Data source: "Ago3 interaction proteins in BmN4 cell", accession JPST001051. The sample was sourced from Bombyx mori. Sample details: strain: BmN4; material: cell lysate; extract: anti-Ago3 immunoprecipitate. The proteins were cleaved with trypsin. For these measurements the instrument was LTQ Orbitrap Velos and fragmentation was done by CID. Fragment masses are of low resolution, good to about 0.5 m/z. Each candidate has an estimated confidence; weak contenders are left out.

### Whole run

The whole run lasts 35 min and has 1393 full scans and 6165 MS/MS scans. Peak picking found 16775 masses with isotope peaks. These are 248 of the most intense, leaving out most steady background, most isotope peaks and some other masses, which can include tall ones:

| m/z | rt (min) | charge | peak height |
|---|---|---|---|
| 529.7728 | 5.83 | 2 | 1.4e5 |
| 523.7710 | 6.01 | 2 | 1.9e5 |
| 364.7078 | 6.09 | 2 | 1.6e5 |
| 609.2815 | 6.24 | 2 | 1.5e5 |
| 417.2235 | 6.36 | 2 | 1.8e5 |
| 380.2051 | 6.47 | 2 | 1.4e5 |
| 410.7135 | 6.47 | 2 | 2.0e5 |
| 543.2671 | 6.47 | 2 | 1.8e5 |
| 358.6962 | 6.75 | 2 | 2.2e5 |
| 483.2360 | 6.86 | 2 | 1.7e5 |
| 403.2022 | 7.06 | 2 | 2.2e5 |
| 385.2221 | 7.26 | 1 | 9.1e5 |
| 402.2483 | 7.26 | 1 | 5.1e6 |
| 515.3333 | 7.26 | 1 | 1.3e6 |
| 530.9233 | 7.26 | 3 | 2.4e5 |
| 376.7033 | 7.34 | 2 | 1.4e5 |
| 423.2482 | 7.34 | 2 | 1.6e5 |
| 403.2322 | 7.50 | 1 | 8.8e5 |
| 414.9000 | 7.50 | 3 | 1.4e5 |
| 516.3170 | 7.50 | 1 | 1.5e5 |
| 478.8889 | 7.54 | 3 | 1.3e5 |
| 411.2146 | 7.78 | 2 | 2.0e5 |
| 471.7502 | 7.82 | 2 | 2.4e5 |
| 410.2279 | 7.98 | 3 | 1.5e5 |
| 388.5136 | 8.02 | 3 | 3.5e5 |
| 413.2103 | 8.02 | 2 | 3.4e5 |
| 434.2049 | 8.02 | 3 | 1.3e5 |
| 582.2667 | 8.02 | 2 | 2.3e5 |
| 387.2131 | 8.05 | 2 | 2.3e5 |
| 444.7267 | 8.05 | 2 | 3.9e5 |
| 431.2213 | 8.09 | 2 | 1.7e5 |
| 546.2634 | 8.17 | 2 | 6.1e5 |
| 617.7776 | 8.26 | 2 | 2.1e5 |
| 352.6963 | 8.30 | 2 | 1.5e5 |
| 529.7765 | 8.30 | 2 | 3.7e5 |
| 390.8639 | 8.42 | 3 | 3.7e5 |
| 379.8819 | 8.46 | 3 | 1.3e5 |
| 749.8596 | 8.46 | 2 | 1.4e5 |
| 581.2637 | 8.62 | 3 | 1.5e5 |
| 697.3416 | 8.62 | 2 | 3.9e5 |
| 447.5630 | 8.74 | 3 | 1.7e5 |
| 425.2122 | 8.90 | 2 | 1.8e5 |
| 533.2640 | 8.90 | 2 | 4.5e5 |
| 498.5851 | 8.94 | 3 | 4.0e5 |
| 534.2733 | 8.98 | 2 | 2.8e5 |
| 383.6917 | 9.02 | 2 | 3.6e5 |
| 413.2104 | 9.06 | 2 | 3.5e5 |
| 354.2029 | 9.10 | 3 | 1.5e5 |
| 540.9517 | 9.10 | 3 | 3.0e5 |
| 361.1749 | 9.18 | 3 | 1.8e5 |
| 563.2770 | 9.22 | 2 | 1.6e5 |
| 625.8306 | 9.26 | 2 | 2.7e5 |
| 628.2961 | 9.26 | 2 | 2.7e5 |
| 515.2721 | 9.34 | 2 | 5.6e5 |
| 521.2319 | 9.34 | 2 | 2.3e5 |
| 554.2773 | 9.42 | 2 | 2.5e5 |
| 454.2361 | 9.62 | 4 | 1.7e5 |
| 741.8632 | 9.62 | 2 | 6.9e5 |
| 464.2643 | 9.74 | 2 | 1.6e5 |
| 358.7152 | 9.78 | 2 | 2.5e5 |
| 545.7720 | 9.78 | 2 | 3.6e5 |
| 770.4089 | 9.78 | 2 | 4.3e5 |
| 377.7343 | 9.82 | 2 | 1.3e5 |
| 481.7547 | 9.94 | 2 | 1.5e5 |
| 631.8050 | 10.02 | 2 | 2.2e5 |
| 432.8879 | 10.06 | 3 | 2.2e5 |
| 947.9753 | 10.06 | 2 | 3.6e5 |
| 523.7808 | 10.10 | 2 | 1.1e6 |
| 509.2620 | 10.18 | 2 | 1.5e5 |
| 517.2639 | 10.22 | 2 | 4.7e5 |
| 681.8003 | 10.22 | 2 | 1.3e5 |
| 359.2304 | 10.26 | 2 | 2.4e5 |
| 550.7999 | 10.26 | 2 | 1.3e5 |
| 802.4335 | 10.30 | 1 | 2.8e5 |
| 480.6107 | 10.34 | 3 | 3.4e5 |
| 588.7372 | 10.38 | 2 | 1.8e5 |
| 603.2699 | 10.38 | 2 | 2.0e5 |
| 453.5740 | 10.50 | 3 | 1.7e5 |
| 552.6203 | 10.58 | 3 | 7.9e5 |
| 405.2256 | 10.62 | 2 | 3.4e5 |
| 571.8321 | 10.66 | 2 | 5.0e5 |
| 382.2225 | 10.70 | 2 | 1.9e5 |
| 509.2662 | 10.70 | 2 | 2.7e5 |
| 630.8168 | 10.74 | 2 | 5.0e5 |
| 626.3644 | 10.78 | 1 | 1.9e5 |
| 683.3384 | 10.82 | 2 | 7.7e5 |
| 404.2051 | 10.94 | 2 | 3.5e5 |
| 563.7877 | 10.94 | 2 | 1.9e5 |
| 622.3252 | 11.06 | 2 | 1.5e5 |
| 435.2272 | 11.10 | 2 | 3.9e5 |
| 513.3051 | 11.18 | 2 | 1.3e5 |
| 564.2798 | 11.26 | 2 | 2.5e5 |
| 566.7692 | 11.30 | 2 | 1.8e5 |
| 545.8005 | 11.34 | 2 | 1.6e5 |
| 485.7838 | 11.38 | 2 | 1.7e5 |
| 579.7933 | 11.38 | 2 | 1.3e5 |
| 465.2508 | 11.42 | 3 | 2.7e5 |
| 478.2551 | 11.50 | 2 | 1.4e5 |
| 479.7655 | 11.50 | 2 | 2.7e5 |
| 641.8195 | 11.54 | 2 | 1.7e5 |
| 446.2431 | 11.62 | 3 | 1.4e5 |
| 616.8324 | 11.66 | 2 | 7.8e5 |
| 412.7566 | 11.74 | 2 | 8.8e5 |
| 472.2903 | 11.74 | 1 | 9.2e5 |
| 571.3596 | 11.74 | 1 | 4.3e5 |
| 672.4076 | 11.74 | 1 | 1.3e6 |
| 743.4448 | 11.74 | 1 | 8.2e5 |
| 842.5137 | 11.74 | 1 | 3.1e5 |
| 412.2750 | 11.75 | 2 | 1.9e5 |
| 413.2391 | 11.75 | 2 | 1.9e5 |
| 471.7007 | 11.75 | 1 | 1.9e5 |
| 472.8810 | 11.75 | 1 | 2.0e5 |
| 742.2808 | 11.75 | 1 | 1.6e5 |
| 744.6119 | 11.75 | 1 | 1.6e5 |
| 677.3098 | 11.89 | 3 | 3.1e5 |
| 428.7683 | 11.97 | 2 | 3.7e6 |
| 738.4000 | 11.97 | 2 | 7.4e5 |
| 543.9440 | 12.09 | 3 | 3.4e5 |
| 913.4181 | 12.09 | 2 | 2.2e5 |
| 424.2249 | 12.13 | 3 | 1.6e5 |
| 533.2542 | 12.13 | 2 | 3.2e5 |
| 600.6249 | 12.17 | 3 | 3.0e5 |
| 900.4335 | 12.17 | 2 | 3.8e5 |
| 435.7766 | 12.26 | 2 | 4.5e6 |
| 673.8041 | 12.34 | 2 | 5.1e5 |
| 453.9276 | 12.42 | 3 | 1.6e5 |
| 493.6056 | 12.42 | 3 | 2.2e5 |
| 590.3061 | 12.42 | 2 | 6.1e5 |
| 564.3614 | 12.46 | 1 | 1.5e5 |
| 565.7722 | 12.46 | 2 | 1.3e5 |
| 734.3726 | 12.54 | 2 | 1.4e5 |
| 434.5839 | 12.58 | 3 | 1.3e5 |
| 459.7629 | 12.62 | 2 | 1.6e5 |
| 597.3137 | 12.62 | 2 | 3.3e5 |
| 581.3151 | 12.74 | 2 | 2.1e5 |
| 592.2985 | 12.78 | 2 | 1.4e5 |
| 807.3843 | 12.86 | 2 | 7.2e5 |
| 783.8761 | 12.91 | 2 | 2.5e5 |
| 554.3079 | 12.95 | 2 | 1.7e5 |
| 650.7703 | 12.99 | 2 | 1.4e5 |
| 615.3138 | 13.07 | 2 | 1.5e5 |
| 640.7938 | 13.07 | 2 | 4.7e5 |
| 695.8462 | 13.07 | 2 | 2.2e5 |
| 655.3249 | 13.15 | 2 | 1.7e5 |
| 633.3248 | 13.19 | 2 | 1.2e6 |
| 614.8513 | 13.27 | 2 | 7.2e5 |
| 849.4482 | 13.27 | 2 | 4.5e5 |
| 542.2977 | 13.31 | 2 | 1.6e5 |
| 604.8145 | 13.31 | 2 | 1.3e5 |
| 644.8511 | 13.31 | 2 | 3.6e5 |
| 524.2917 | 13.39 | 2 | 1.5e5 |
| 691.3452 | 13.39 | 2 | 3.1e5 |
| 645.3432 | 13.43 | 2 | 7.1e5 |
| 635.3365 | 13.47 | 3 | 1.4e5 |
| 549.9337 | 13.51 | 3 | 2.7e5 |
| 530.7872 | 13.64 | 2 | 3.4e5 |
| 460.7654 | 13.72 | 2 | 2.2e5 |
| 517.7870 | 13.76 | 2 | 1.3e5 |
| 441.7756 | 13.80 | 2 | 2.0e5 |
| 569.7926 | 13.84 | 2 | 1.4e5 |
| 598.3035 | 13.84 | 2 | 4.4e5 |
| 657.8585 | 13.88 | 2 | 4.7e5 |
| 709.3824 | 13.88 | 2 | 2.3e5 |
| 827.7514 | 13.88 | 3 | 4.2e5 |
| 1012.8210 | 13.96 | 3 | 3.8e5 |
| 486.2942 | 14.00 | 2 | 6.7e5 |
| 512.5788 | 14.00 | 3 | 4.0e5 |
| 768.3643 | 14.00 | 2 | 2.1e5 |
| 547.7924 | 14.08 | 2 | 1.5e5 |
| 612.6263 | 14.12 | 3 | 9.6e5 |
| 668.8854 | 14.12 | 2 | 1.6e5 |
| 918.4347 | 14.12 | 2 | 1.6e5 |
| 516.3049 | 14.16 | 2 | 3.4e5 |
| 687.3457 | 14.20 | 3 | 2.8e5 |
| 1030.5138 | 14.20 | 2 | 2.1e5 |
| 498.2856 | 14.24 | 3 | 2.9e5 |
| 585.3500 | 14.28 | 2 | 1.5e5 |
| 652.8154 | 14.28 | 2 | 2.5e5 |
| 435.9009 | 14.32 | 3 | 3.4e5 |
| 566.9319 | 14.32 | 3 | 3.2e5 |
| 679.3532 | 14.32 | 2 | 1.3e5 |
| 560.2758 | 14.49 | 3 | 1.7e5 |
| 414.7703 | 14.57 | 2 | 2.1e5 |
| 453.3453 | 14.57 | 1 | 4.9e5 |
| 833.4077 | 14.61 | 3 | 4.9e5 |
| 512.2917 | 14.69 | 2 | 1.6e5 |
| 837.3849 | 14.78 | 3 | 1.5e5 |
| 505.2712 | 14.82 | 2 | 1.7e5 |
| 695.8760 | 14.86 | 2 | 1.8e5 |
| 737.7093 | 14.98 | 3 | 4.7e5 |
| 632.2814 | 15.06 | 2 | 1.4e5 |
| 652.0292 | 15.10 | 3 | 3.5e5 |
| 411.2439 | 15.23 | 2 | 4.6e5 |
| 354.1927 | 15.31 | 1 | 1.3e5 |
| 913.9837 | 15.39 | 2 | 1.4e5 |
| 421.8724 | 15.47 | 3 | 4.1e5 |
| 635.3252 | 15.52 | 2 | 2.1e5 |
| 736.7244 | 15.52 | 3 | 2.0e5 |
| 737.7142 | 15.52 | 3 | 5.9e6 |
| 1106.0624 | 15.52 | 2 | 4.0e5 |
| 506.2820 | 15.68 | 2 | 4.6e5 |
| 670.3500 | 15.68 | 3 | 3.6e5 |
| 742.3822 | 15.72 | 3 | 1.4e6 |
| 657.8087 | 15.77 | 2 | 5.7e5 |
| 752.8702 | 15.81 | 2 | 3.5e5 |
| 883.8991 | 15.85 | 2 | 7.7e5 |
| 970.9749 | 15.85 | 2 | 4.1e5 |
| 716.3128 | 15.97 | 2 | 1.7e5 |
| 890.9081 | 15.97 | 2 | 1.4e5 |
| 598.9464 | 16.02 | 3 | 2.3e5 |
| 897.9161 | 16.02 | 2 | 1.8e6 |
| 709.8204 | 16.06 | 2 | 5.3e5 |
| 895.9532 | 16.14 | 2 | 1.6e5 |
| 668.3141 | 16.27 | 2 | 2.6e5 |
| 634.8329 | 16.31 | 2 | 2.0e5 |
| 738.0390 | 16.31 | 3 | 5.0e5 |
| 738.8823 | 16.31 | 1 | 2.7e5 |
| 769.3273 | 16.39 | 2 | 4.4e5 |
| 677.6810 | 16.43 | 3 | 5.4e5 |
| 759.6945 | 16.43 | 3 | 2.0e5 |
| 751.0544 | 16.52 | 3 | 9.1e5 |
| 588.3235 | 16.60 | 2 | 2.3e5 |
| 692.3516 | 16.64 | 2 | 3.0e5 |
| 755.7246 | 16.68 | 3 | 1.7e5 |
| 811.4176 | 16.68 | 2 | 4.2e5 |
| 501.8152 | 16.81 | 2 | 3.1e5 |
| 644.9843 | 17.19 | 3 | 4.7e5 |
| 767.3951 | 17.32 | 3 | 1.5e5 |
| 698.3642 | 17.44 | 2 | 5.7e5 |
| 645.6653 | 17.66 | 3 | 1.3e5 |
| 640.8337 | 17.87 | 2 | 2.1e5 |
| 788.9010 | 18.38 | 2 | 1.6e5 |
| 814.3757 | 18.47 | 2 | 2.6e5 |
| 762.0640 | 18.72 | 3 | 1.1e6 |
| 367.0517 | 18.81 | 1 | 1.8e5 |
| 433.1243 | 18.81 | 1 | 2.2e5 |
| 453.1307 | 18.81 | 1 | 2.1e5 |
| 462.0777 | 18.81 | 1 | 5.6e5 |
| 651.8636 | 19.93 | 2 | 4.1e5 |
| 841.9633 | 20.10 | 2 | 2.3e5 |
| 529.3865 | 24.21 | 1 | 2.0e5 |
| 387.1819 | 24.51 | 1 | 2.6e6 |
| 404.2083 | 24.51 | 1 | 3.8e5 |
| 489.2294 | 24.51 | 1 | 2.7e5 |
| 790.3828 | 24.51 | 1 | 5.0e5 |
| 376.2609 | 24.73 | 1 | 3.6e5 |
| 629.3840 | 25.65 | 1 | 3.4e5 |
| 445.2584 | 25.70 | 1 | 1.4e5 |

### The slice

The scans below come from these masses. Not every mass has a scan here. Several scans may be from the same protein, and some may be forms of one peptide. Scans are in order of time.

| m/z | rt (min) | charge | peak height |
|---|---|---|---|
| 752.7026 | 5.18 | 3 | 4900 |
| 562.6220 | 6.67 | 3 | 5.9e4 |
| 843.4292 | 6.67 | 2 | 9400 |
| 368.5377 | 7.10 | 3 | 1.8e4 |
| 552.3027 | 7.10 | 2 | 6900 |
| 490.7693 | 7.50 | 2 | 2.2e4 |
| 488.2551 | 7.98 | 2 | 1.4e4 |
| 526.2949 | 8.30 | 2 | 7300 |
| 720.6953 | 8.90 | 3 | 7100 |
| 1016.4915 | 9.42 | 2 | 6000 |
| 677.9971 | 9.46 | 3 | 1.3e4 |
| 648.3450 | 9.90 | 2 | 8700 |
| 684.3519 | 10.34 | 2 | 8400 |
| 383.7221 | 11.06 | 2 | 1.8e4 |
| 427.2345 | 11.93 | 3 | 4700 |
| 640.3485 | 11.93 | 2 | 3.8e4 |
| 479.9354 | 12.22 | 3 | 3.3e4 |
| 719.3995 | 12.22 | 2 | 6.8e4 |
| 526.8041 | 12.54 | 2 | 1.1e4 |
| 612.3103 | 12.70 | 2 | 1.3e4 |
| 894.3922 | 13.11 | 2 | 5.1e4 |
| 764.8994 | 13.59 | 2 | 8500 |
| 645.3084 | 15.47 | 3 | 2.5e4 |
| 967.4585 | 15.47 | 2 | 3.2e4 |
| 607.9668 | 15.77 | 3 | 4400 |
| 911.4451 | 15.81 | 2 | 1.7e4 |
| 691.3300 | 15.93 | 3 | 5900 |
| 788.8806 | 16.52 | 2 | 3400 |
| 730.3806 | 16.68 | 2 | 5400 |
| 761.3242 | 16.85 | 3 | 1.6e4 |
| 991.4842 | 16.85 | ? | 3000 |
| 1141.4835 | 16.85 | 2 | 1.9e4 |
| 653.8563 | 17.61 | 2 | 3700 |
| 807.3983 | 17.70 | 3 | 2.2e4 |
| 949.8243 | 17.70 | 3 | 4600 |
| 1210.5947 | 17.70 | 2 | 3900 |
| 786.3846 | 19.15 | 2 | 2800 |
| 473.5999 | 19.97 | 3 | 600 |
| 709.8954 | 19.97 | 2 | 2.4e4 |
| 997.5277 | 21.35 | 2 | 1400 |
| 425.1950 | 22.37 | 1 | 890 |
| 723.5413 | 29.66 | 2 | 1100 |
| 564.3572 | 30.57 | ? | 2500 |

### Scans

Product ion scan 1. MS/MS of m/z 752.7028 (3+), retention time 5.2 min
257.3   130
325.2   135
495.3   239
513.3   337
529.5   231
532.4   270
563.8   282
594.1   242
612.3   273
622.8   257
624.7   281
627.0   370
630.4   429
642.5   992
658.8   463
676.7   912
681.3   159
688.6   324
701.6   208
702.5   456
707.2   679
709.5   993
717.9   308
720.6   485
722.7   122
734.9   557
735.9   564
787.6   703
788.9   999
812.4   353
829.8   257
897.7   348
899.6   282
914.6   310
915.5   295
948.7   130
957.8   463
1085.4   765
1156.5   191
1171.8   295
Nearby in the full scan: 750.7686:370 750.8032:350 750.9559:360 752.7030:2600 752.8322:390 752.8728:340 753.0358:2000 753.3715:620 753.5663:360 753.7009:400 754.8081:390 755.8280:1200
Labelled peaks: 787.6 -> y6; 1171.8 -> y9; 529.5 -> b5; 630.4 -> b6; 701.6 -> b7; 957.8 -> b9; 257.3 -> y2-H2O; 897.7 -> y7-H2O
Likeliest peptide: RGSNNTAQQQQQQQQQQQK
Assignment confidence: 0.90

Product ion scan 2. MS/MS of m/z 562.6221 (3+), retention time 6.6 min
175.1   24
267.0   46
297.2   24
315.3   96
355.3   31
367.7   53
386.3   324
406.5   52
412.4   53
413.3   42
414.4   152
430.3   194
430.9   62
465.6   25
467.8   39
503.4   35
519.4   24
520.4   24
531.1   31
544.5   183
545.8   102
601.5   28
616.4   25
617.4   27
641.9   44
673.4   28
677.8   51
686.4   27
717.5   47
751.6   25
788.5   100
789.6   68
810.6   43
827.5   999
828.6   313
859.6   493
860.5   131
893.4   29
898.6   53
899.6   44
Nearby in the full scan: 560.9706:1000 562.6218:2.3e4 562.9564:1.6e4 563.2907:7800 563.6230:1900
Labelled peaks: 315.3 -> y3; 386.3 -> y4; 601.5 -> y6; 827.5 -> y8; 414.4 -> y8^2; 898.6 -> y9; 673.4 -> y14^2; 616.4 -> b6; 717.5 -> b7; 788.5 -> b8; 859.6 -> b9; 430.3 -> b9^2; 686.4 -> b14^2; 641.9 -> b13-H2O^2; 828.6 -> y8 isotope; 860.5 -> b9 isotope
Likeliest peptide: SRPSTSTAAPEQSAPAK
Assignment confidence: 0.99

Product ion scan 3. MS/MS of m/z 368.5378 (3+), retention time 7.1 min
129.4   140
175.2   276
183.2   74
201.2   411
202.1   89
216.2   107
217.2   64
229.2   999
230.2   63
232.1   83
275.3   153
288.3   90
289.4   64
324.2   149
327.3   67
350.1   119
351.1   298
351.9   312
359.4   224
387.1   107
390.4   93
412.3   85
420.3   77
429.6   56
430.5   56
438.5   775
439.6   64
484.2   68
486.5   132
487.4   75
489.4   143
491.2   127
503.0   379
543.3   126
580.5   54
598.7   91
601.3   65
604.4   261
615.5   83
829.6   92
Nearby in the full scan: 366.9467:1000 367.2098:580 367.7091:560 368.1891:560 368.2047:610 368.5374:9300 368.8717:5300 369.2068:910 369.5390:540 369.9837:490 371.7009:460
Labelled peaks: 275.3 -> y2; 390.4 -> y3; 489.4 -> y4; 359.4 -> y6^2; 438.5 -> y8^2; 503.0 -> y9^2; 229.2 -> b2; 615.5 -> b6; 829.6 -> b8; 201.2 -> a2
Likeliest peptide: VEGTVEVDKK
Assignment confidence: 0.99

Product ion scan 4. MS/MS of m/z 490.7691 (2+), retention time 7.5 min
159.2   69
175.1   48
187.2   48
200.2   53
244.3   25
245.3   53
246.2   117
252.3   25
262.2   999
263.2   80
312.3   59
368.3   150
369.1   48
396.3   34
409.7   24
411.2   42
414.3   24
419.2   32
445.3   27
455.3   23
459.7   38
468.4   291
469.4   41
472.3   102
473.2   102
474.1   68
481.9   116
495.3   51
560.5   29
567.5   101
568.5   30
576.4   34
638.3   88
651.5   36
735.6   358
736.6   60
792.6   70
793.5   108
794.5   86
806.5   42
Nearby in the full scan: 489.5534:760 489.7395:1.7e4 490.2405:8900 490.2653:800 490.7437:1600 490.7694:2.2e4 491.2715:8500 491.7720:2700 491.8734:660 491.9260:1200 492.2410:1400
Labelled peaks: 175.1 -> y1; 312.3 -> y2; 411.2 -> y3; 468.4 -> y4; 567.5 -> y5; 638.3 -> y6; 735.6 -> y7; 368.3 -> y7^2; 246.2 -> b3; 414.3 -> b5; 806.5 -> b9; 396.3 -> b5-H2O; 495.3 -> b6-H2O; 651.5 -> b8-H2O; 481.9 -> precursor-H2O^2; 469.4 -> y4 isotope; 568.5 -> y5 isotope; 736.6 -> y7 isotope
Likeliest peptide: SGTPAVGVHR
Assignment confidence: 0.99

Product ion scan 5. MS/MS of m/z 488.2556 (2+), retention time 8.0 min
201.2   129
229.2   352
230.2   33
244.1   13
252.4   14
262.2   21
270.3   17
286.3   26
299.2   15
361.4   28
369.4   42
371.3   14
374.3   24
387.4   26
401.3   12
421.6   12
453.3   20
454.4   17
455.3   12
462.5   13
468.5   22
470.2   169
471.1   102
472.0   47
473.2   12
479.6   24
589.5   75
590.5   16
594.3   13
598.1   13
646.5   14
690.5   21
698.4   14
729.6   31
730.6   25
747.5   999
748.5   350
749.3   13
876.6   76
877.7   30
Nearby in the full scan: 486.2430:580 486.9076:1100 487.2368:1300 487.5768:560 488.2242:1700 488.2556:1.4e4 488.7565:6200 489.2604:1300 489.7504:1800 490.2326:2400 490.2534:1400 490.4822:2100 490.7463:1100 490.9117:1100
Against scan 3, this peptide measures about 128.09 Da lighter. Recurring here: scan 3's b2. Shifted by that mass, divided by the ion's charge: that scan's y3 to 262.2 (y2 here), y4 to 361.4 (y3 here), y8^2 to 374.3 (y7^2 here).
Labelled peaks: 262.2 -> y2; 361.4 -> y3; 589.5 -> y5; 690.5 -> y6; 747.5 -> y7; 374.3 -> y7^2; 876.6 -> y8; 229.2 -> b2; 286.3 -> b3; 387.4 -> b4; 729.6 -> y7-H2O; 369.4 -> b4-H2O; 468.5 -> b5-H2O; 201.2 -> a2; 479.6 -> precursor-H2O^2; 590.5 -> y5 isotope; 748.5 -> y7 isotope; 877.7 -> y8 isotope
Likeliest peptide: VEGTVEVDK
Assignment confidence: 0.99

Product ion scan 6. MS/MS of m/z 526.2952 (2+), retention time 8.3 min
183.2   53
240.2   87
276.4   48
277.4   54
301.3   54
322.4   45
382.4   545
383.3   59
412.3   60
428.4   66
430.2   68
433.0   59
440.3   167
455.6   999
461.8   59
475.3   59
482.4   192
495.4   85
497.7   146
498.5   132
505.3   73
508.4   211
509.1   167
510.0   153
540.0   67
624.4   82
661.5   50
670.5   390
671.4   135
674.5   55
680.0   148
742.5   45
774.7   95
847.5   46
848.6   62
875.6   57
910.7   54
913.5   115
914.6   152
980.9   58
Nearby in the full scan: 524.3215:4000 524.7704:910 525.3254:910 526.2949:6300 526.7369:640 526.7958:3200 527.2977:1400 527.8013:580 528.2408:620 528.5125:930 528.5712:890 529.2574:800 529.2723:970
Labelled peaks: 670.5 -> y6; 455.6 -> y9^2; 240.2 -> b3; 382.4 -> b5; 383.3 -> b5 isotope; 671.4 -> y6 isotope
Likeliest peptide: AAPAAPVEPTK
Assignment confidence: 0.90

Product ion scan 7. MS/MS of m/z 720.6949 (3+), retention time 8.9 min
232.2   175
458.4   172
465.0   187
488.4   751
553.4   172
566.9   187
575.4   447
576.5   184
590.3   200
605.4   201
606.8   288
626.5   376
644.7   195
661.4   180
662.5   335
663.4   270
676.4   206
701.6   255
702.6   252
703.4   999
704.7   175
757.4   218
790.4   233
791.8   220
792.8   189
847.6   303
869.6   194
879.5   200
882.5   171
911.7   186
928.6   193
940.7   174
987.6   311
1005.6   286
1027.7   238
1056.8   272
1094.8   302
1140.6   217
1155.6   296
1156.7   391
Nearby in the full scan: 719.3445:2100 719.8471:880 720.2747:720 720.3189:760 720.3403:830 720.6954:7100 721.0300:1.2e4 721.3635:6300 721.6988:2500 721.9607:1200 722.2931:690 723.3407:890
Labelled peaks: 488.4 -> y4; 575.4 -> y5; 662.5 -> y6; 790.4 -> y8; 847.6 -> y9; 1005.6 -> y11; 928.6 -> b9; 465.0 -> b9^2; 1056.8 -> b10; 1155.6 -> b11; 606.8 -> b12^2; 576.5 -> y5 isotope
Likeliest peptide: KSPTADQSIQVGTGAGSSGQQR
Assignment confidence: 0.90

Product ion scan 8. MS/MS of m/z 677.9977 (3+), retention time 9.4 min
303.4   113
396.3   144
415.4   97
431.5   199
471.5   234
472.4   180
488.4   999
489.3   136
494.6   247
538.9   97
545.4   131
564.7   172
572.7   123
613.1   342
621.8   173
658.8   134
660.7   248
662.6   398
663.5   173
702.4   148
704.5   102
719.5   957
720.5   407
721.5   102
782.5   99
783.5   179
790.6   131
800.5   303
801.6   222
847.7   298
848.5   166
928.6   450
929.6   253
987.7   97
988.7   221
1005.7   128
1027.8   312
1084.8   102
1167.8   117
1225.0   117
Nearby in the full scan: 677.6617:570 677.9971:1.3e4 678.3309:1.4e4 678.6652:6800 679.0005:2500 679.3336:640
Compared with scan 7, this peptide measures about 128.09 Da lighter. Shared peaks include scan 7's y4, y6, y8 and y11. Shifted by that mass: that scan's b9 to 800.5 (b8 here), b10 to 928.6 (b9 here), b11 to 1027.8 (b10 here), y9 to 719.5 (y7 here).
Labelled peaks: 303.4 -> y2; 431.5 -> y3; 488.4 -> y4; 662.6 -> y6; 719.5 -> y7; 790.6 -> y8; 1005.7 -> y11; 800.5 -> b8; 928.6 -> b9; 1027.8 -> b10; 621.8 -> b13^2; 471.5 -> y4-NH3; 702.4 -> y7-NH3; 494.6 -> y11-H2O^2; 782.5 -> b8-H2O; 783.5 -> b8-NH3; 613.1 -> b13-H2O^2; 489.3 -> y4 isotope; 663.5 -> y6 isotope; 720.5 -> y7 isotope
Likeliest peptide: SPTADQSIQVGTGAGSSGQQR
Assignment confidence: 0.99

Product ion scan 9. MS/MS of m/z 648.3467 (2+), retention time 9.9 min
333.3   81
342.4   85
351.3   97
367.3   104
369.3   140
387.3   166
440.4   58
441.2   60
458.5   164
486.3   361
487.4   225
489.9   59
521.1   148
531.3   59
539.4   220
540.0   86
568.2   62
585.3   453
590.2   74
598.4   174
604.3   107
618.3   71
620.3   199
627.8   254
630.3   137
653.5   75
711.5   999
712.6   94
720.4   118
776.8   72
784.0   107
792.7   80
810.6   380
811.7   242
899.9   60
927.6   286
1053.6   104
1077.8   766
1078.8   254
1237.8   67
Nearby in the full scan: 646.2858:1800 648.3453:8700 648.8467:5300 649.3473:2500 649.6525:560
Labelled peaks: 369.3 -> y3; 440.4 -> y4; 711.5 -> y7; 810.6 -> y8; 1077.8 -> y11; 539.4 -> y11^2; 387.3 -> b4; 486.3 -> b5; 585.3 -> b6; 927.6 -> b10; 351.3 -> y3-H2O; 792.7 -> y8-H2O; 712.6 -> y7 isotope; 811.7 -> y8 isotope; 1078.8 -> y11 isotope
Likeliest peptide: AM[+15.9949]PAVVPSSAPPR
Assignment confidence: 0.99

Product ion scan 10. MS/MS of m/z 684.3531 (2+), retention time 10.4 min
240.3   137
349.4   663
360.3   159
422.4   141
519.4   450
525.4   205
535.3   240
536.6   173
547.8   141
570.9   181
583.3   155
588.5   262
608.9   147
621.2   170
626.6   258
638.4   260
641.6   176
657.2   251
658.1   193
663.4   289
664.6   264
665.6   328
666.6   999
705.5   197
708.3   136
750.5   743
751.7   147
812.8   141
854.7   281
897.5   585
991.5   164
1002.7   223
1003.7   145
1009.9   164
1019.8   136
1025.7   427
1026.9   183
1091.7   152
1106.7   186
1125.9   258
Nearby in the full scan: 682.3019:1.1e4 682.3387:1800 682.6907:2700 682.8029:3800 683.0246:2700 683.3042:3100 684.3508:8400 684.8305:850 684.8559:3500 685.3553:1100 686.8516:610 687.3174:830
Labelled peaks: 349.4 -> y3; 519.4 -> y5; 663.4 -> y7; 750.5 -> y8; 897.5 -> y9; 1025.7 -> y10; 705.5 -> b6; 1019.8 -> b10; 1106.7 -> b11; 588.5 -> y6-H2O; 1002.7 -> b10-NH3; 751.7 -> y8 isotope; 1003.7 -> b10-NH3 isotope
Likeliest peptide: ITQQFSGSGISSR
Assignment confidence: 0.99

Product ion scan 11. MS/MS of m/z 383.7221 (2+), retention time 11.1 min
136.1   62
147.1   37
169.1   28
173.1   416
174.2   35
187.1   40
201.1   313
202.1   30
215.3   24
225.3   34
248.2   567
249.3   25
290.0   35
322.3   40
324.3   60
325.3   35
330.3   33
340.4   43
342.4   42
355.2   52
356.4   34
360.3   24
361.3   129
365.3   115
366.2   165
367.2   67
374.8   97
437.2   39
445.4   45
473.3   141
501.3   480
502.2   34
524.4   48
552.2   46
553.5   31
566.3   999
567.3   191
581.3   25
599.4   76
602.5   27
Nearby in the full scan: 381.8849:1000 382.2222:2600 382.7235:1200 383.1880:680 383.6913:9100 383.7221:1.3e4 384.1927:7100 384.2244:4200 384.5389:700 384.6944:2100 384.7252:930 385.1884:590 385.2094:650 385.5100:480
Labelled peaks: none made
Likeliest peptide: unknown

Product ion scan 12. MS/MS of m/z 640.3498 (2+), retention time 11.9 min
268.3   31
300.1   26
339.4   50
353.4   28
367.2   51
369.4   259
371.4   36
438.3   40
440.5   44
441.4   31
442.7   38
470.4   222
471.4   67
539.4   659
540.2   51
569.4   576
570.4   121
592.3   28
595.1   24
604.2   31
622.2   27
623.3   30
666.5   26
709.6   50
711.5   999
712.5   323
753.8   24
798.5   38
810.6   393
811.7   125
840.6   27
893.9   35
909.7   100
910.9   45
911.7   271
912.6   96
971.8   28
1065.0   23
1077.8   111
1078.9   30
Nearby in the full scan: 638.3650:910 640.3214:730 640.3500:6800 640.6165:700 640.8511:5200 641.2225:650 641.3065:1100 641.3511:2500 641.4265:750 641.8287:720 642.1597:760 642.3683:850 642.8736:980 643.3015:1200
Compared with scan 9, this peptide measures about 15.99 Da lighter. Recurring here: that scan's y3, y4, y7, y8, y11 and y11^2. Moved by the same mass: scan 9's b4 to 371.4, b5 to 470.4, b6 to 569.4, b10 to 911.7.
Labelled peaks: 369.4 -> y3; 440.5 -> y4; 711.5 -> y7; 810.6 -> y8; 909.7 -> y9; 1077.8 -> y11; 539.4 -> y11^2; 371.4 -> b4; 470.4 -> b5; 569.4 -> b6; 666.5 -> b7; 840.6 -> b9; 911.7 -> b10; 353.4 -> b4-H2O; 471.4 -> b5 isotope; 570.4 -> b6 isotope; 712.5 -> y7 isotope; 811.7 -> y8 isotope; 910.9 -> y9 isotope; 912.6 -> b10 isotope; 1078.9 -> y11 isotope
Likeliest peptide: AMPAVVPSSAPPR
Assignment confidence: 0.99

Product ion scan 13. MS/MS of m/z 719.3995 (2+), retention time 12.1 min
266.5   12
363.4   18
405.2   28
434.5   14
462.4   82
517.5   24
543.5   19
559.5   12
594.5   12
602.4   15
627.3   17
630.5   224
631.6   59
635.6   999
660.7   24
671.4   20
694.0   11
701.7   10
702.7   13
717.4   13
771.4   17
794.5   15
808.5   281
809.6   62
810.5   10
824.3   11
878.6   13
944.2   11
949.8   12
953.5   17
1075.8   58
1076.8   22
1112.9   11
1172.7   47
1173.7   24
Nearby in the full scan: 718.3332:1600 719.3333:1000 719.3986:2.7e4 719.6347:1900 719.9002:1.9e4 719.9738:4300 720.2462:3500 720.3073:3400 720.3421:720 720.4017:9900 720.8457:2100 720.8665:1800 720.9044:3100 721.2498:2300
Labelled peaks: 808.5 -> y8; 405.2 -> y8^2; 1075.8 -> y11; 1172.7 -> y12; 635.6 -> y13^2; 517.5 -> b6; 630.5 -> b7; 631.6 -> b7 isotope; 809.6 -> y8 isotope; 1076.8 -> y11 isotope; 1173.7 -> y12 isotope
Likeliest peptide: PAPPPGLPPAPEAAR
Assignment confidence: 0.99

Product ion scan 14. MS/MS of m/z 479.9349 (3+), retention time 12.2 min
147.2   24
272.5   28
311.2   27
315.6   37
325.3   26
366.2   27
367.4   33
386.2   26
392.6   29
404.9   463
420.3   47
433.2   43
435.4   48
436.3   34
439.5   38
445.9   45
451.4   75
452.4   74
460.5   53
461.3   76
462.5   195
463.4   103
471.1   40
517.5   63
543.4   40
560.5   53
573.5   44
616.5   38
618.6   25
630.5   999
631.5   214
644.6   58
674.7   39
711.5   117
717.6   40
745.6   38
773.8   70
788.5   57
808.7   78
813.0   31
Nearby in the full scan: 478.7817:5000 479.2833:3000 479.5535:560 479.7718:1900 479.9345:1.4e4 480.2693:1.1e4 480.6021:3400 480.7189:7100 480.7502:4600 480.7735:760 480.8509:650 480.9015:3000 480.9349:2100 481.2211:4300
Same neutral mass as scan 13, at another charge and at about the same time. Recurring here: scan 13's b6, b7, y8 and y8^2.
Labelled peaks: 543.4 -> y5; 711.5 -> y7; 808.7 -> y8; 404.9 -> y8^2; 460.5 -> b5; 517.5 -> b6; 630.5 -> b7; 631.5 -> b7 isotope
Likeliest peptide: PAPPPGLPPAPEAAR
Assignment confidence: 0.75
Close rivals: anything else (0.25)

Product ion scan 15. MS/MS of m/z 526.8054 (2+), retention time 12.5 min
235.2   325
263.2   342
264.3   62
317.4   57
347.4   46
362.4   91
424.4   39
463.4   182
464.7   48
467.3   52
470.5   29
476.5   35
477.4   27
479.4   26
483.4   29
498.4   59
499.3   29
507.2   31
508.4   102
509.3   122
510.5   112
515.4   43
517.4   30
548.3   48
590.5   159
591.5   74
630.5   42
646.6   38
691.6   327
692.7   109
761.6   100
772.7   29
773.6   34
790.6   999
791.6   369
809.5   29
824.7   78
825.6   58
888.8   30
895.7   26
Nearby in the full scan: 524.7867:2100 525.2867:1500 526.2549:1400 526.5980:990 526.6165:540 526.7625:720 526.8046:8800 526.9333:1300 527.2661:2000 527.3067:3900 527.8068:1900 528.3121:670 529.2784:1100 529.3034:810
Labelled peaks: 347.4 -> y3; 590.5 -> y6; 691.6 -> y7; 790.6 -> y8; 263.2 -> b2; 362.4 -> b3; 463.4 -> b4; 515.4 -> y5-H2O; 773.6 -> y8-NH3; 235.2 -> a2; 692.7 -> y7 isotope; 791.6 -> y8 isotope
Likeliest peptide: YVVTGVSSLK
Assignment confidence: 0.90

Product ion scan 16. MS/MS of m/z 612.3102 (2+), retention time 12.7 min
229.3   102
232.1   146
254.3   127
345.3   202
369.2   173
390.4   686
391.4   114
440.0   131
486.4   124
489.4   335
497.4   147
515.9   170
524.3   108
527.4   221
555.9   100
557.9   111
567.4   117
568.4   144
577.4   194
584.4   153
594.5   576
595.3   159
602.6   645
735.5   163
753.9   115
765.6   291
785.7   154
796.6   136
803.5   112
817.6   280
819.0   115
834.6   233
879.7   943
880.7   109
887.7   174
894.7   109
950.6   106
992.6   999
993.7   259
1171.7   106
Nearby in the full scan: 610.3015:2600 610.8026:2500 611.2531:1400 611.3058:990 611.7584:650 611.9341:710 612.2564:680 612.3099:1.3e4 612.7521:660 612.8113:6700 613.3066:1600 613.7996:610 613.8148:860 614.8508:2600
Labelled peaks: 390.4 -> y3; 489.4 -> y4; 602.6 -> y5; 765.6 -> y6; 879.7 -> y7; 992.6 -> y8; 345.3 -> b3; 735.5 -> b6; 834.6 -> b7; 817.6 -> b7-NH3; 594.5 -> a5; 391.4 -> y3 isotope; 880.7 -> y7 isotope; 993.7 -> y8 isotope
Likeliest peptide: AC[+57.0215]LNYIVNEK
Assignment confidence: 0.99

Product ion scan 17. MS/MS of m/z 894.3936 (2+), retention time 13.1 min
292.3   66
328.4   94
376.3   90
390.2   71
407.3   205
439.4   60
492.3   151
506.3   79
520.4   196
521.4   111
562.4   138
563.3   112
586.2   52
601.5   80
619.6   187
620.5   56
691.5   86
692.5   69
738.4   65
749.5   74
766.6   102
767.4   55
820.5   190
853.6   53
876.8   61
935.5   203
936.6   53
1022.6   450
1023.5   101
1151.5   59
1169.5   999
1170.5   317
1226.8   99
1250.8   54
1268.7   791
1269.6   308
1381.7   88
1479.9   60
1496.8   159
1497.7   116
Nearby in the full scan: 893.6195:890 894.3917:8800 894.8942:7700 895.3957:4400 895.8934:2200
Labelled peaks: 376.3 -> y4; 562.4 -> y6; 691.5 -> y7; 820.5 -> y8; 935.5 -> y9; 1022.6 -> y10; 1169.5 -> y11; 1268.7 -> y12; 1381.7 -> y13; 1496.8 -> y14; 292.3 -> b2; 407.3 -> b3; 520.4 -> b4; 619.6 -> b5; 766.6 -> b6; 853.6 -> b7; 1226.8 -> b10; 1151.5 -> y11-H2O; 1479.9 -> y14-NH3; 390.2 -> b3-NH3; 601.5 -> b5-H2O; 749.5 -> b6-NH3; 492.3 -> a4; 738.4 -> a6; 620.5 -> b5 isotope; 767.4 -> b6 isotope; 936.6 -> y9 isotope; 1023.5 -> y10 isotope; 1170.5 -> y11 isotope; 1269.6 -> y12 isotope; 1497.7 -> y14 isotope
Likeliest peptide: YQDIVFSDEEGEGSGR
Assignment confidence: 0.99

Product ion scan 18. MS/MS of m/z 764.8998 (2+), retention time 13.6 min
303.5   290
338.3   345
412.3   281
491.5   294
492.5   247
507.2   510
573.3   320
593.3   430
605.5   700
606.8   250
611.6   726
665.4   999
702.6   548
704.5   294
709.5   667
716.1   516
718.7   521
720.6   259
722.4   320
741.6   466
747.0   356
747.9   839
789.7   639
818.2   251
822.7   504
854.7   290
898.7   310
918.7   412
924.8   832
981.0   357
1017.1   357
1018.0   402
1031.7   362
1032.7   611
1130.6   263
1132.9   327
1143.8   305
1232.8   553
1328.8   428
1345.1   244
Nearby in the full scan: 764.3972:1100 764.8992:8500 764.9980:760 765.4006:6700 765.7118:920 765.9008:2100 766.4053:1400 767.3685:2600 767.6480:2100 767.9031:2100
Labelled peaks: 491.5 -> y4; 605.5 -> y5; 718.7 -> y6; 789.7 -> y7; 918.7 -> y8; 1031.7 -> y9; 1328.8 -> y12; 611.6 -> b6; 924.8 -> b9
Likeliest peptide: LSPAEIEALNTENK
Assignment confidence: 0.99

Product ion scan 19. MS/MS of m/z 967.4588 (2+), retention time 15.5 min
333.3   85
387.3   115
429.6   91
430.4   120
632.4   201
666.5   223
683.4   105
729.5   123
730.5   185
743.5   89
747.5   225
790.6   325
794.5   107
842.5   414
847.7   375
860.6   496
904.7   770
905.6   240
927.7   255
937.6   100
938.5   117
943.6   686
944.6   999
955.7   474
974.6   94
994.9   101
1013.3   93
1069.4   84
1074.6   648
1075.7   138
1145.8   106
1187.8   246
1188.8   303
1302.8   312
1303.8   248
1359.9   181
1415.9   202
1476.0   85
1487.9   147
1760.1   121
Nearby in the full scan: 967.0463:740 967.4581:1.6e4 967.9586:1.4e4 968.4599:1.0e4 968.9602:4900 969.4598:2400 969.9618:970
Labelled peaks: 333.3 -> y3; 790.6 -> y7; 847.7 -> y8; 904.7 -> y9; 1074.6 -> y11; 1187.8 -> y12; 1302.8 -> y13; 1415.9 -> y14; 632.4 -> b6; 747.5 -> b7; 860.6 -> b8; 1359.9 -> b14; 1487.9 -> b15; 430.4 -> y4-NH3; 944.6 -> y10-NH3; 729.5 -> b7-H2O; 730.5 -> b7-NH3; 842.5 -> b8-H2O; 955.7 -> b9-H2O; 905.6 -> y9 isotope; 1075.7 -> y11 isotope; 1303.8 -> y13 isotope
Likeliest peptide: DQGSMLDLIGGGSQQNASR
Assignment confidence: 0.99

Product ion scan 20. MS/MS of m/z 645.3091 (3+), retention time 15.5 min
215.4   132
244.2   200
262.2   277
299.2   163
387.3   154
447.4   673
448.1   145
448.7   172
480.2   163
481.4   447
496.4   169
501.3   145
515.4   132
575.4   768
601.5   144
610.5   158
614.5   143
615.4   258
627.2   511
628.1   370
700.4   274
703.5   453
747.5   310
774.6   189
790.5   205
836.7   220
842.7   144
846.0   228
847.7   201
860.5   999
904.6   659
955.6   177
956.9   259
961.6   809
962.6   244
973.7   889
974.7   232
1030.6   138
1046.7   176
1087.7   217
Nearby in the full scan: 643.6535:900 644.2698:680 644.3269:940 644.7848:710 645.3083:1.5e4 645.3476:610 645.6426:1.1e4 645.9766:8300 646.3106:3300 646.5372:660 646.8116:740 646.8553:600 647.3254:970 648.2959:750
Same neutral mass as scan 19, in a different charge state and at about the same time. Shared peaks include scan 19's b7, b8, y7, y8 and y9.
Labelled peaks: 262.2 -> y2; 447.4 -> y4; 575.4 -> y5; 703.5 -> y6; 790.5 -> y7; 847.7 -> y8; 904.6 -> y9; 961.6 -> y10; 481.4 -> y10^2; 846.0 -> y17^2; 244.2 -> b2; 747.5 -> b7; 860.5 -> b8; 973.7 -> b9; 1030.6 -> b10; 1087.7 -> b11; 501.3 -> b5-H2O; 614.5 -> b6-H2O; 615.4 -> b6-NH3; 955.6 -> b9-H2O; 962.6 -> y10 isotope; 974.7 -> b9 isotope
Likeliest peptide: DQGSMLDLIGGGSQQNASR
Assignment confidence: 0.99

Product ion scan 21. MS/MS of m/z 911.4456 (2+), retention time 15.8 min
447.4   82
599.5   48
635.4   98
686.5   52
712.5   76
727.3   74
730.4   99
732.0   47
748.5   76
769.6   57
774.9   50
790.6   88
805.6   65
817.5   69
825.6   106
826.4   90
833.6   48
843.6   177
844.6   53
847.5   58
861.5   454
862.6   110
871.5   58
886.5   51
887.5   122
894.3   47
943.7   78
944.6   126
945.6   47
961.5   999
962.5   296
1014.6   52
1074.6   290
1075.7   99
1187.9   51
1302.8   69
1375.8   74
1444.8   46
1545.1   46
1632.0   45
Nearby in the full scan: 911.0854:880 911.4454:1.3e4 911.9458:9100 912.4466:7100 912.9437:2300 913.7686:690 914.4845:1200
Labelled peaks: 447.4 -> y4; 790.6 -> y7; 847.5 -> y8; 961.5 -> y10; 1074.6 -> y11; 1302.8 -> y13; 817.5 -> y16^2; 635.4 -> b6; 748.5 -> b7; 861.5 -> b8; 1375.8 -> b14; 686.5 -> y6-NH3; 886.5 -> y9-H2O; 887.5 -> y9-NH3; 943.7 -> y10-H2O; 944.6 -> y10-NH3; 730.4 -> b7-H2O; 843.6 -> b8-H2O; 1014.6 -> b11-H2O; 833.6 -> a8; 844.6 -> b8-H2O isotope; 862.6 -> b8 isotope; 945.6 -> y10-NH3 isotope; 962.5 -> y10 isotope; 1075.7 -> y11 isotope
Likeliest peptide: TSSMLDLIGGGSQQNASR
Assignment confidence: 0.90

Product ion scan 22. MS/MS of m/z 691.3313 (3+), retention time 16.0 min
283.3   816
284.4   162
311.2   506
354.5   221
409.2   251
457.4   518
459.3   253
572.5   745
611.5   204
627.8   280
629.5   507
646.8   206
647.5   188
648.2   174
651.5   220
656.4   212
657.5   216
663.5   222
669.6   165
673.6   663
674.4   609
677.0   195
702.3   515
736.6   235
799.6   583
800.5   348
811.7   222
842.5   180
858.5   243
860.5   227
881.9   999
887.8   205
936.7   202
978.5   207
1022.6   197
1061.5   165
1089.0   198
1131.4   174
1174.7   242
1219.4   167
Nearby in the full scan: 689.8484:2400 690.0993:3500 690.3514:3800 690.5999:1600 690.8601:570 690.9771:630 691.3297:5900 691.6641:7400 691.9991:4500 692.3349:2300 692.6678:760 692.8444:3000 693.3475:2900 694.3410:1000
Labelled peaks: 457.4 -> y4; 572.5 -> y5; 799.6 -> y8; 936.7 -> y9; 881.9 -> y16^2; 311.2 -> b2; 702.3 -> b5; 677.0 -> y13-H2O^2; 858.5 -> b7-H2O; 283.3 -> a2; 800.5 -> y8 isotope
Likeliest peptide: FYNNYSSFIHGGLDAPNR
Assignment confidence: 0.90

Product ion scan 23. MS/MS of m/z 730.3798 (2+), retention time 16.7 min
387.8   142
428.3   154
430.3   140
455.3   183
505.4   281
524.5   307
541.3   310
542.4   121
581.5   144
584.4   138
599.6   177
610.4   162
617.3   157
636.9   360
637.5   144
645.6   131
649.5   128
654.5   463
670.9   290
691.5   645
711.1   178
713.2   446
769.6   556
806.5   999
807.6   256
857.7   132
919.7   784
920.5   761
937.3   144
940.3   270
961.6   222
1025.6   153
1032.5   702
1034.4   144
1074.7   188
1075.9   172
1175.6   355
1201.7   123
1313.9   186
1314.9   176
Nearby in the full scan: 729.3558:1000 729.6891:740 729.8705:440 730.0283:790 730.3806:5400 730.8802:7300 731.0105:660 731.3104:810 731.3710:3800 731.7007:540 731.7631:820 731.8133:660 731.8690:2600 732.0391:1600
Labelled peaks: 505.4 -> y4; 691.5 -> y6; 806.5 -> y7; 919.7 -> y8; 1032.5 -> y9; 428.3 -> b4; 541.3 -> b5; 654.5 -> b6; 769.6 -> b7; 637.5 -> b6-NH3; 542.4 -> b5 isotope; 807.6 -> y7 isotope
Likeliest peptide: AENLLLDGEMNIK
Assignment confidence: 0.99

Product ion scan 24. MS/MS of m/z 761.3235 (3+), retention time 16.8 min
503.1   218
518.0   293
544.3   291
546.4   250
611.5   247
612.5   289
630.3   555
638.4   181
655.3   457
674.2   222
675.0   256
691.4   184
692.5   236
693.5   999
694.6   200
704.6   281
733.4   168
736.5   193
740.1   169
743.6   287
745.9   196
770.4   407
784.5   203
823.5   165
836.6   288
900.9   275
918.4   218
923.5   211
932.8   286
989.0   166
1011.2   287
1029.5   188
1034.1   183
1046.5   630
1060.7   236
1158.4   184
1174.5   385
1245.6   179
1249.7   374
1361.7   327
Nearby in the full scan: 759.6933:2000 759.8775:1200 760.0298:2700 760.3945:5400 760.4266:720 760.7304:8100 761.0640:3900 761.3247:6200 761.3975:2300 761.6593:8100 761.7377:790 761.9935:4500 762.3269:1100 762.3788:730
Labelled peaks: 546.4 -> y4; 693.5 -> y5; 923.5 -> y7; 655.3 -> b5; 770.4 -> b6; 1046.5 -> b8; 1174.5 -> b9; 1245.6 -> b10; 638.4 -> b5-NH3; 1029.5 -> b8-NH3; 989.0 -> b16-H2O^2; 694.6 -> y5 isotope
Likeliest peptide: FDNDYDFEQANTEFEELR
Assignment confidence: 0.90

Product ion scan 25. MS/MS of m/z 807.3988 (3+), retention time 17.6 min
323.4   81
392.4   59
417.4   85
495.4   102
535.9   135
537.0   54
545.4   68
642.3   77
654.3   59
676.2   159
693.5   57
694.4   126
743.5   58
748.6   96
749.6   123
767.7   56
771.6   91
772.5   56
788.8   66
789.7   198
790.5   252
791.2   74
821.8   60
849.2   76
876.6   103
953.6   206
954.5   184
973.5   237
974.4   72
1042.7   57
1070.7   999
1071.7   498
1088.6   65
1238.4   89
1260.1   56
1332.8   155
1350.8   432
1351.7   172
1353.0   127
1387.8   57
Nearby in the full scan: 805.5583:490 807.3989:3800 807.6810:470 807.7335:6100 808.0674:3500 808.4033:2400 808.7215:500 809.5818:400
Labelled peaks: 417.4 -> y3; 748.6 -> y6; 876.6 -> y8; 973.5 -> y9; 1070.7 -> y10; 535.9 -> y10^2; 693.5 -> b6; 953.6 -> b8; 1350.8 -> b12; 676.2 -> b12^2; 1332.8 -> b12-H2O; 974.4 -> y9 isotope; 1071.7 -> y10 isotope; 1351.7 -> b12 isotope
Likeliest peptide: YSDAQQLFLGNLPPGASEDELR
Assignment confidence: 0.90

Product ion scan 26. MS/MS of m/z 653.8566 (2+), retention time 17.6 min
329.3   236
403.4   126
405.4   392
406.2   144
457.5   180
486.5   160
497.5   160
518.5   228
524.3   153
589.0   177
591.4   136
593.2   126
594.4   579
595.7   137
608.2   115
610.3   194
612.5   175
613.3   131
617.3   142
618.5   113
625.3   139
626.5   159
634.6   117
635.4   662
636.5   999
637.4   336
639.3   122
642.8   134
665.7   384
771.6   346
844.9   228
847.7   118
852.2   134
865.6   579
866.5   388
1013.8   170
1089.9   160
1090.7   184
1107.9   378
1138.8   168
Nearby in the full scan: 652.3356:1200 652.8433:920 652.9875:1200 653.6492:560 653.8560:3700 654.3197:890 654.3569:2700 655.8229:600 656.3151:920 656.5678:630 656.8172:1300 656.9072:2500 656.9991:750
Labelled peaks: 405.4 -> y3; 518.5 -> y4; 665.7 -> y5; 865.6 -> y7; 1107.9 -> y9; 329.3 -> b3; 847.7 -> y7-H2O; 1090.7 -> y9-NH3; 771.6 -> b7-H2O; 866.5 -> y7 isotope
Likeliest peptide: AQEISLFLTER
Assignment confidence: 0.99

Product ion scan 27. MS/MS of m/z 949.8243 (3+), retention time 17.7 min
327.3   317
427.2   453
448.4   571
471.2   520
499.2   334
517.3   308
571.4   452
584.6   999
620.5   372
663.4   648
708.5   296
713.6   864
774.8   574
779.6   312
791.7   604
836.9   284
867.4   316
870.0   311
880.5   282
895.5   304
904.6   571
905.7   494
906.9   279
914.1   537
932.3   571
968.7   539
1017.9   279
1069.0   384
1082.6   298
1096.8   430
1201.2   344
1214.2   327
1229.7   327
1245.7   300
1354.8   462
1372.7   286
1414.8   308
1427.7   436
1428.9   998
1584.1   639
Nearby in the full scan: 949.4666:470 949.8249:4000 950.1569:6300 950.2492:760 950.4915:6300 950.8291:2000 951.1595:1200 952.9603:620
Labelled peaks: 448.4 -> y4; 663.4 -> y6; 791.7 -> y7; 904.6 -> y8; 1017.9 -> y9; 1245.7 -> y24^2; 471.2 -> b4; 713.6 -> b6; 1427.7 -> b13; 880.5 -> b17^2
Likeliest peptide: DELIIEGNSLEDVSSSAALIQQSTTVK
Assignment confidence: 0.90

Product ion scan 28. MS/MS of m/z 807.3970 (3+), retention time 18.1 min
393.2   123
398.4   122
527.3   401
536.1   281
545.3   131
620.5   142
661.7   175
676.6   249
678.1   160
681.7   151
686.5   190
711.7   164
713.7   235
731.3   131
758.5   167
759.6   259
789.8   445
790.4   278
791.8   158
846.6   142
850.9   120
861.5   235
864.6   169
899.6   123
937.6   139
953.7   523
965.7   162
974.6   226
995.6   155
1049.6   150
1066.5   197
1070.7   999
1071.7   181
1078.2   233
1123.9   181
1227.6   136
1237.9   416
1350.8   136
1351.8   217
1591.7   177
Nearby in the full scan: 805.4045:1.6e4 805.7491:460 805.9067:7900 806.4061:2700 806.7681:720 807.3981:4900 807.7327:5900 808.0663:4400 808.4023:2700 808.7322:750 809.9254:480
Same precursor as scan 25. Shared peaks include that scan's b8, b12, y10 and y10^2.
Labelled peaks: 661.7 -> y5; 1070.7 -> y10; 536.1 -> y10^2; 678.1 -> y13^2; 864.6 -> y16^2; 953.7 -> b8; 1237.9 -> b11; 1350.8 -> b12; 1049.6 -> b9-NH3; 1123.9 -> b21^2 or b10; 1071.7 -> y10 isotope
Likeliest peptide: YSDAQQLFLGNLPPGASEDELR
Assignment confidence: 0.90

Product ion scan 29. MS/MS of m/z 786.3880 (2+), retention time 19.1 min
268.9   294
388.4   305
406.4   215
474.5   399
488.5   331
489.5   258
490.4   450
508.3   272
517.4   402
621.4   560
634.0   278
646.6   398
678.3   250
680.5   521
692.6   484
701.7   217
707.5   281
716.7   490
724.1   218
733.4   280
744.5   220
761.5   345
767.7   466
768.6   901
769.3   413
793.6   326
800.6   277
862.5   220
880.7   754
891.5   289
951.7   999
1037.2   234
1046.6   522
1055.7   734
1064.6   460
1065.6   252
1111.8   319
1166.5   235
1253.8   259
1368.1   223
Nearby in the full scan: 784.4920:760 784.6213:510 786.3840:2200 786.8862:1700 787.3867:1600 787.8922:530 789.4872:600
Labelled peaks: 388.4 -> y3; 517.4 -> y4; 646.6 -> y5; 793.6 -> y6; 880.7 -> y7; 951.7 -> y8; 1064.6 -> y9; 508.3 -> b5; 621.4 -> b6; 692.6 -> b7; 1055.7 -> b10; 862.5 -> y7-H2O; 490.4 -> b5-H2O; 761.5 -> b8-H2O; 1166.5 -> b11-H2O; 1065.6 -> y9 isotope
Likeliest peptide: DFSSALASFEELQK
Assignment confidence: 0.99

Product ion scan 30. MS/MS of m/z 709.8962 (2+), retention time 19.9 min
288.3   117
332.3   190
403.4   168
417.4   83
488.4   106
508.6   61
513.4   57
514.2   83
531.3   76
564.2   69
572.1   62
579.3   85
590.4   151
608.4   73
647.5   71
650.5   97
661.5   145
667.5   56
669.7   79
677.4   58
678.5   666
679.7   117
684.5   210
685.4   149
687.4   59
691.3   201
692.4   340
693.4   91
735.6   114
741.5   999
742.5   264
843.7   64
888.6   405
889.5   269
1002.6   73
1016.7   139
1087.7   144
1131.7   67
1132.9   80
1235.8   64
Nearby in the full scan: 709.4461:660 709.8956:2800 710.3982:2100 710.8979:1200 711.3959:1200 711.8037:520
Labelled peaks: 288.3 -> y2; 417.4 -> y3; 488.4 -> y4; 684.5 -> y6; 741.5 -> y7; 888.6 -> y8; 1016.7 -> y9; 1087.7 -> y10; 332.3 -> b3; 403.4 -> b4; 531.3 -> b5; 678.5 -> b6; 735.6 -> b7; 1002.6 -> b10; 1131.7 -> b11; 667.5 -> y6-NH3; 513.4 -> b5-H2O; 514.2 -> b5-NH3; 661.5 -> b6-NH3; 650.5 -> a6; 742.5 -> y7 isotope; 889.5 -> y8 isotope
Likeliest peptide: ALFAQFGPVAELR
Assignment confidence: 0.99

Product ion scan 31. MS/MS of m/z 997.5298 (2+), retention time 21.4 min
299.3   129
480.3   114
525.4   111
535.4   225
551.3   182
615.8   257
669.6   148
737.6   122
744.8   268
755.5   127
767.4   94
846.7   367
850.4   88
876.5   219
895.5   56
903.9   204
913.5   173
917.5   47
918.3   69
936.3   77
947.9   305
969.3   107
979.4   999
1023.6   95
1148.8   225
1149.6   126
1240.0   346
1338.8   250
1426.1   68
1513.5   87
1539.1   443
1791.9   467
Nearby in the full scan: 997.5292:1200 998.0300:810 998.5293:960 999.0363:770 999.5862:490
Labelled peaks: 846.7 -> y8; 947.9 -> y9; 1240.0 -> y11; 1338.8 -> y12; 1426.1 -> y13; 1539.1 -> y14; 755.5 -> b8; 1148.8 -> b11; 903.9 -> y17-H2O^2; 551.3 -> b6-H2O; 737.6 -> b8-H2O
Likeliest peptide: IGADVLSVYETPGFGLLDK
Assignment confidence: 0.90

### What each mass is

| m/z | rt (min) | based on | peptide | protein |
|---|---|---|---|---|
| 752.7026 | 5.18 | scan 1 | RGSNNTAQQQQQQQQQQQK | Uncharacterized protein (A0A8R2GC16) |
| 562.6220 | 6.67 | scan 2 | SRPSTSTAAPEQSAPAK | Uncharacterized protein (A0A8R2GC16) |
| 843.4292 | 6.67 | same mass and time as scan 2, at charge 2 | SRPSTSTAAPEQSAPAK | Uncharacterized protein (A0A8R2GC16) |
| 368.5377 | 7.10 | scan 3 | VEGTVEVDKK | Uncharacterized protein (A0A8R2GC16) |
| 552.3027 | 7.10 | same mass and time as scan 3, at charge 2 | VEGTVEVDKK | Uncharacterized protein (A0A8R2GC16) |
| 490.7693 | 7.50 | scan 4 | SGTPAVGVHR | Uncharacterized protein (A0A8R2GC16) |
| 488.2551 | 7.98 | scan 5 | VEGTVEVDK | Uncharacterized protein (A0A8R2GC16) |
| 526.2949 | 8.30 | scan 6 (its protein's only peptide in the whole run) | AAPAAPVEPTK | Large ribosomal subunit protein eL33 (A0A8R2M189) (rests on one peptide) |
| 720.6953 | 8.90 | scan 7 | KSPTADQSIQVGTGAGSSGQQR | Uncharacterized protein (A0A8R2GC16) |
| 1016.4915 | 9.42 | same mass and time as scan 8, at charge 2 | SPTADQSIQVGTGAGSSGQQR | Uncharacterized protein (A0A8R2GC16) |
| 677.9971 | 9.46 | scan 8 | SPTADQSIQVGTGAGSSGQQR | Uncharacterized protein (A0A8R2GC16) |
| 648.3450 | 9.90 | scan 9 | AM[+15.9949]PAVVPSSAPPR | Ras GTPase-activating protein-binding protein 2 (A0A8R2QW20) |
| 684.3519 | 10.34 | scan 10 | ITQQFSGSGISSR | MCAK |
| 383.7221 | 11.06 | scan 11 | unassigned | - |
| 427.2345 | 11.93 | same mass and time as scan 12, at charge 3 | AMPAVVPSSAPPR | Ras GTPase-activating protein-binding protein 2 (A0A8R2QW20) |
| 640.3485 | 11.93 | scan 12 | AMPAVVPSSAPPR | Ras GTPase-activating protein-binding protein 2 (A0A8R2QW20) |
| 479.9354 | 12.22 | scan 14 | PAPPPGLPPAPEAAR (uncertain) | Ras GTPase-activating protein-binding protein 2 (A0A8R2QW20), if the peptide is right |
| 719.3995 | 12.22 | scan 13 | PAPPPGLPPAPEAAR | Ras GTPase-activating protein-binding protein 2 (A0A8R2QW20) |
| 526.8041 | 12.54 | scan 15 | YVVTGVSSLK | eIF3-S9 |
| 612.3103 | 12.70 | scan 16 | AC[+57.0215]LNYIVNEK | eIF3-S8 |
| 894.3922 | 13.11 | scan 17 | YQDIVFSDEEGEGSGR | Ras GTPase-activating protein-binding protein 2 (A0A8R2QW20) |
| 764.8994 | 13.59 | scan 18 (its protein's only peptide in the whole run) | LSPAEIEALNTENK | Eukaryotic translation initiation factor 3 subunit L (A0A8R2APX9) (rests on one peptide) |
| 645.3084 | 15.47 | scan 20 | DQGSMLDLIGGGSQQNASR | Uncharacterized protein (A0A8R2GC16) |
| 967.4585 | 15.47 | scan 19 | DQGSMLDLIGGGSQQNASR | Uncharacterized protein (A0A8R2GC16) |
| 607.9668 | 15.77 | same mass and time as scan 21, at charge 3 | TSSMLDLIGGGSQQNASR | a variant or close relative of Uncharacterized protein (A0A8R2GC16) |
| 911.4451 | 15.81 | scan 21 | TSSMLDLIGGGSQQNASR | a variant or close relative of Uncharacterized protein (A0A8R2GC16) |
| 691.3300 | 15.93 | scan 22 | FYNNYSSFIHGGLDAPNR | Ras GTPase-activating protein-binding protein 2 (A0A8R2QW20) |
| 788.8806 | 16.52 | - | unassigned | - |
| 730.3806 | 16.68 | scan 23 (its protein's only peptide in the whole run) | AENLLLDGEMNIK | MAP/microtubule affinity-regulating kinase 3 (A0A8R2R306) (rests on one peptide) |
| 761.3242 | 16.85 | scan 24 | FDNDYDFEQANTEFEELR | Uncharacterized protein (A0A8R2GC16) |
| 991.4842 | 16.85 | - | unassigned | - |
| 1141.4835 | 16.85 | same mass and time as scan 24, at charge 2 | FDNDYDFEQANTEFEELR | Uncharacterized protein (A0A8R2GC16) |
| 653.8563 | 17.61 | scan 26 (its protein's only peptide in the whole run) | AQEISLFLTER | Gamma-tubulin complex component (A0A8R2DL18) (rests on one peptide) |
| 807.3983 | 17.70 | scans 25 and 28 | YSDAQQLFLGNLPPGASEDELR | Ras GTPase-activating protein-binding protein 2 (A0A8R2QW20) |
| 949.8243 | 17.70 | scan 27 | DELIIEGNSLEDVSSSAALIQQSTTVK | RpL9 |
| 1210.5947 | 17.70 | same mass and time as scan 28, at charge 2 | YSDAQQLFLGNLPPGASEDELR | Ras GTPase-activating protein-binding protein 2 (A0A8R2QW20) |
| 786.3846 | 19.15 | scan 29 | DFSSALASFEELQK | eIF3-S8 |
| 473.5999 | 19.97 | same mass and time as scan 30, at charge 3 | ALFAQFGPVAELR | Ras GTPase-activating protein-binding protein 2 (A0A8R2QW20) |
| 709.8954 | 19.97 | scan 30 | ALFAQFGPVAELR | Ras GTPase-activating protein-binding protein 2 (A0A8R2QW20) |
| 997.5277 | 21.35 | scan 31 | IGADVLSVYETPGFGLLDK | eIF3-S9 |
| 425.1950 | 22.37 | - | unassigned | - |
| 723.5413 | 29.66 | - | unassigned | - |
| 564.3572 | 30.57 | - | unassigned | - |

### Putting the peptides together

- Scans 1, 2, 3, 4, 5, 7, 8, 19, 20, 21 and 24: 10 peptides of Uncharacterized protein (A0A8R2GC16) or of its close relatives.
- Scans 9, 12, 13, 17, 22, 25, 28 and 30: 6 peptides of Ras GTPase-activating protein-binding protein 2 (A0A8R2QW20). These scans cover residues 34-51, 132-147, 287-299, 303-317 and 319-353 of its 433 residues. Scan 14 may belong here too.
- Scans 15 and 31: 2 peptides of Eukaryotic translation initiation factor 3 subunit B (eIF3-S9, Q1HDZ5). These scans cover residues 317-335 and 549-558 of its 695 residues.
- Scans 16 and 29: 2 peptides of Eukaryotic translation initiation factor 3 subunit C (eIF3-S8, Q0ZB76). These scans cover residues 69-82 and 710-719 of its 876 residues.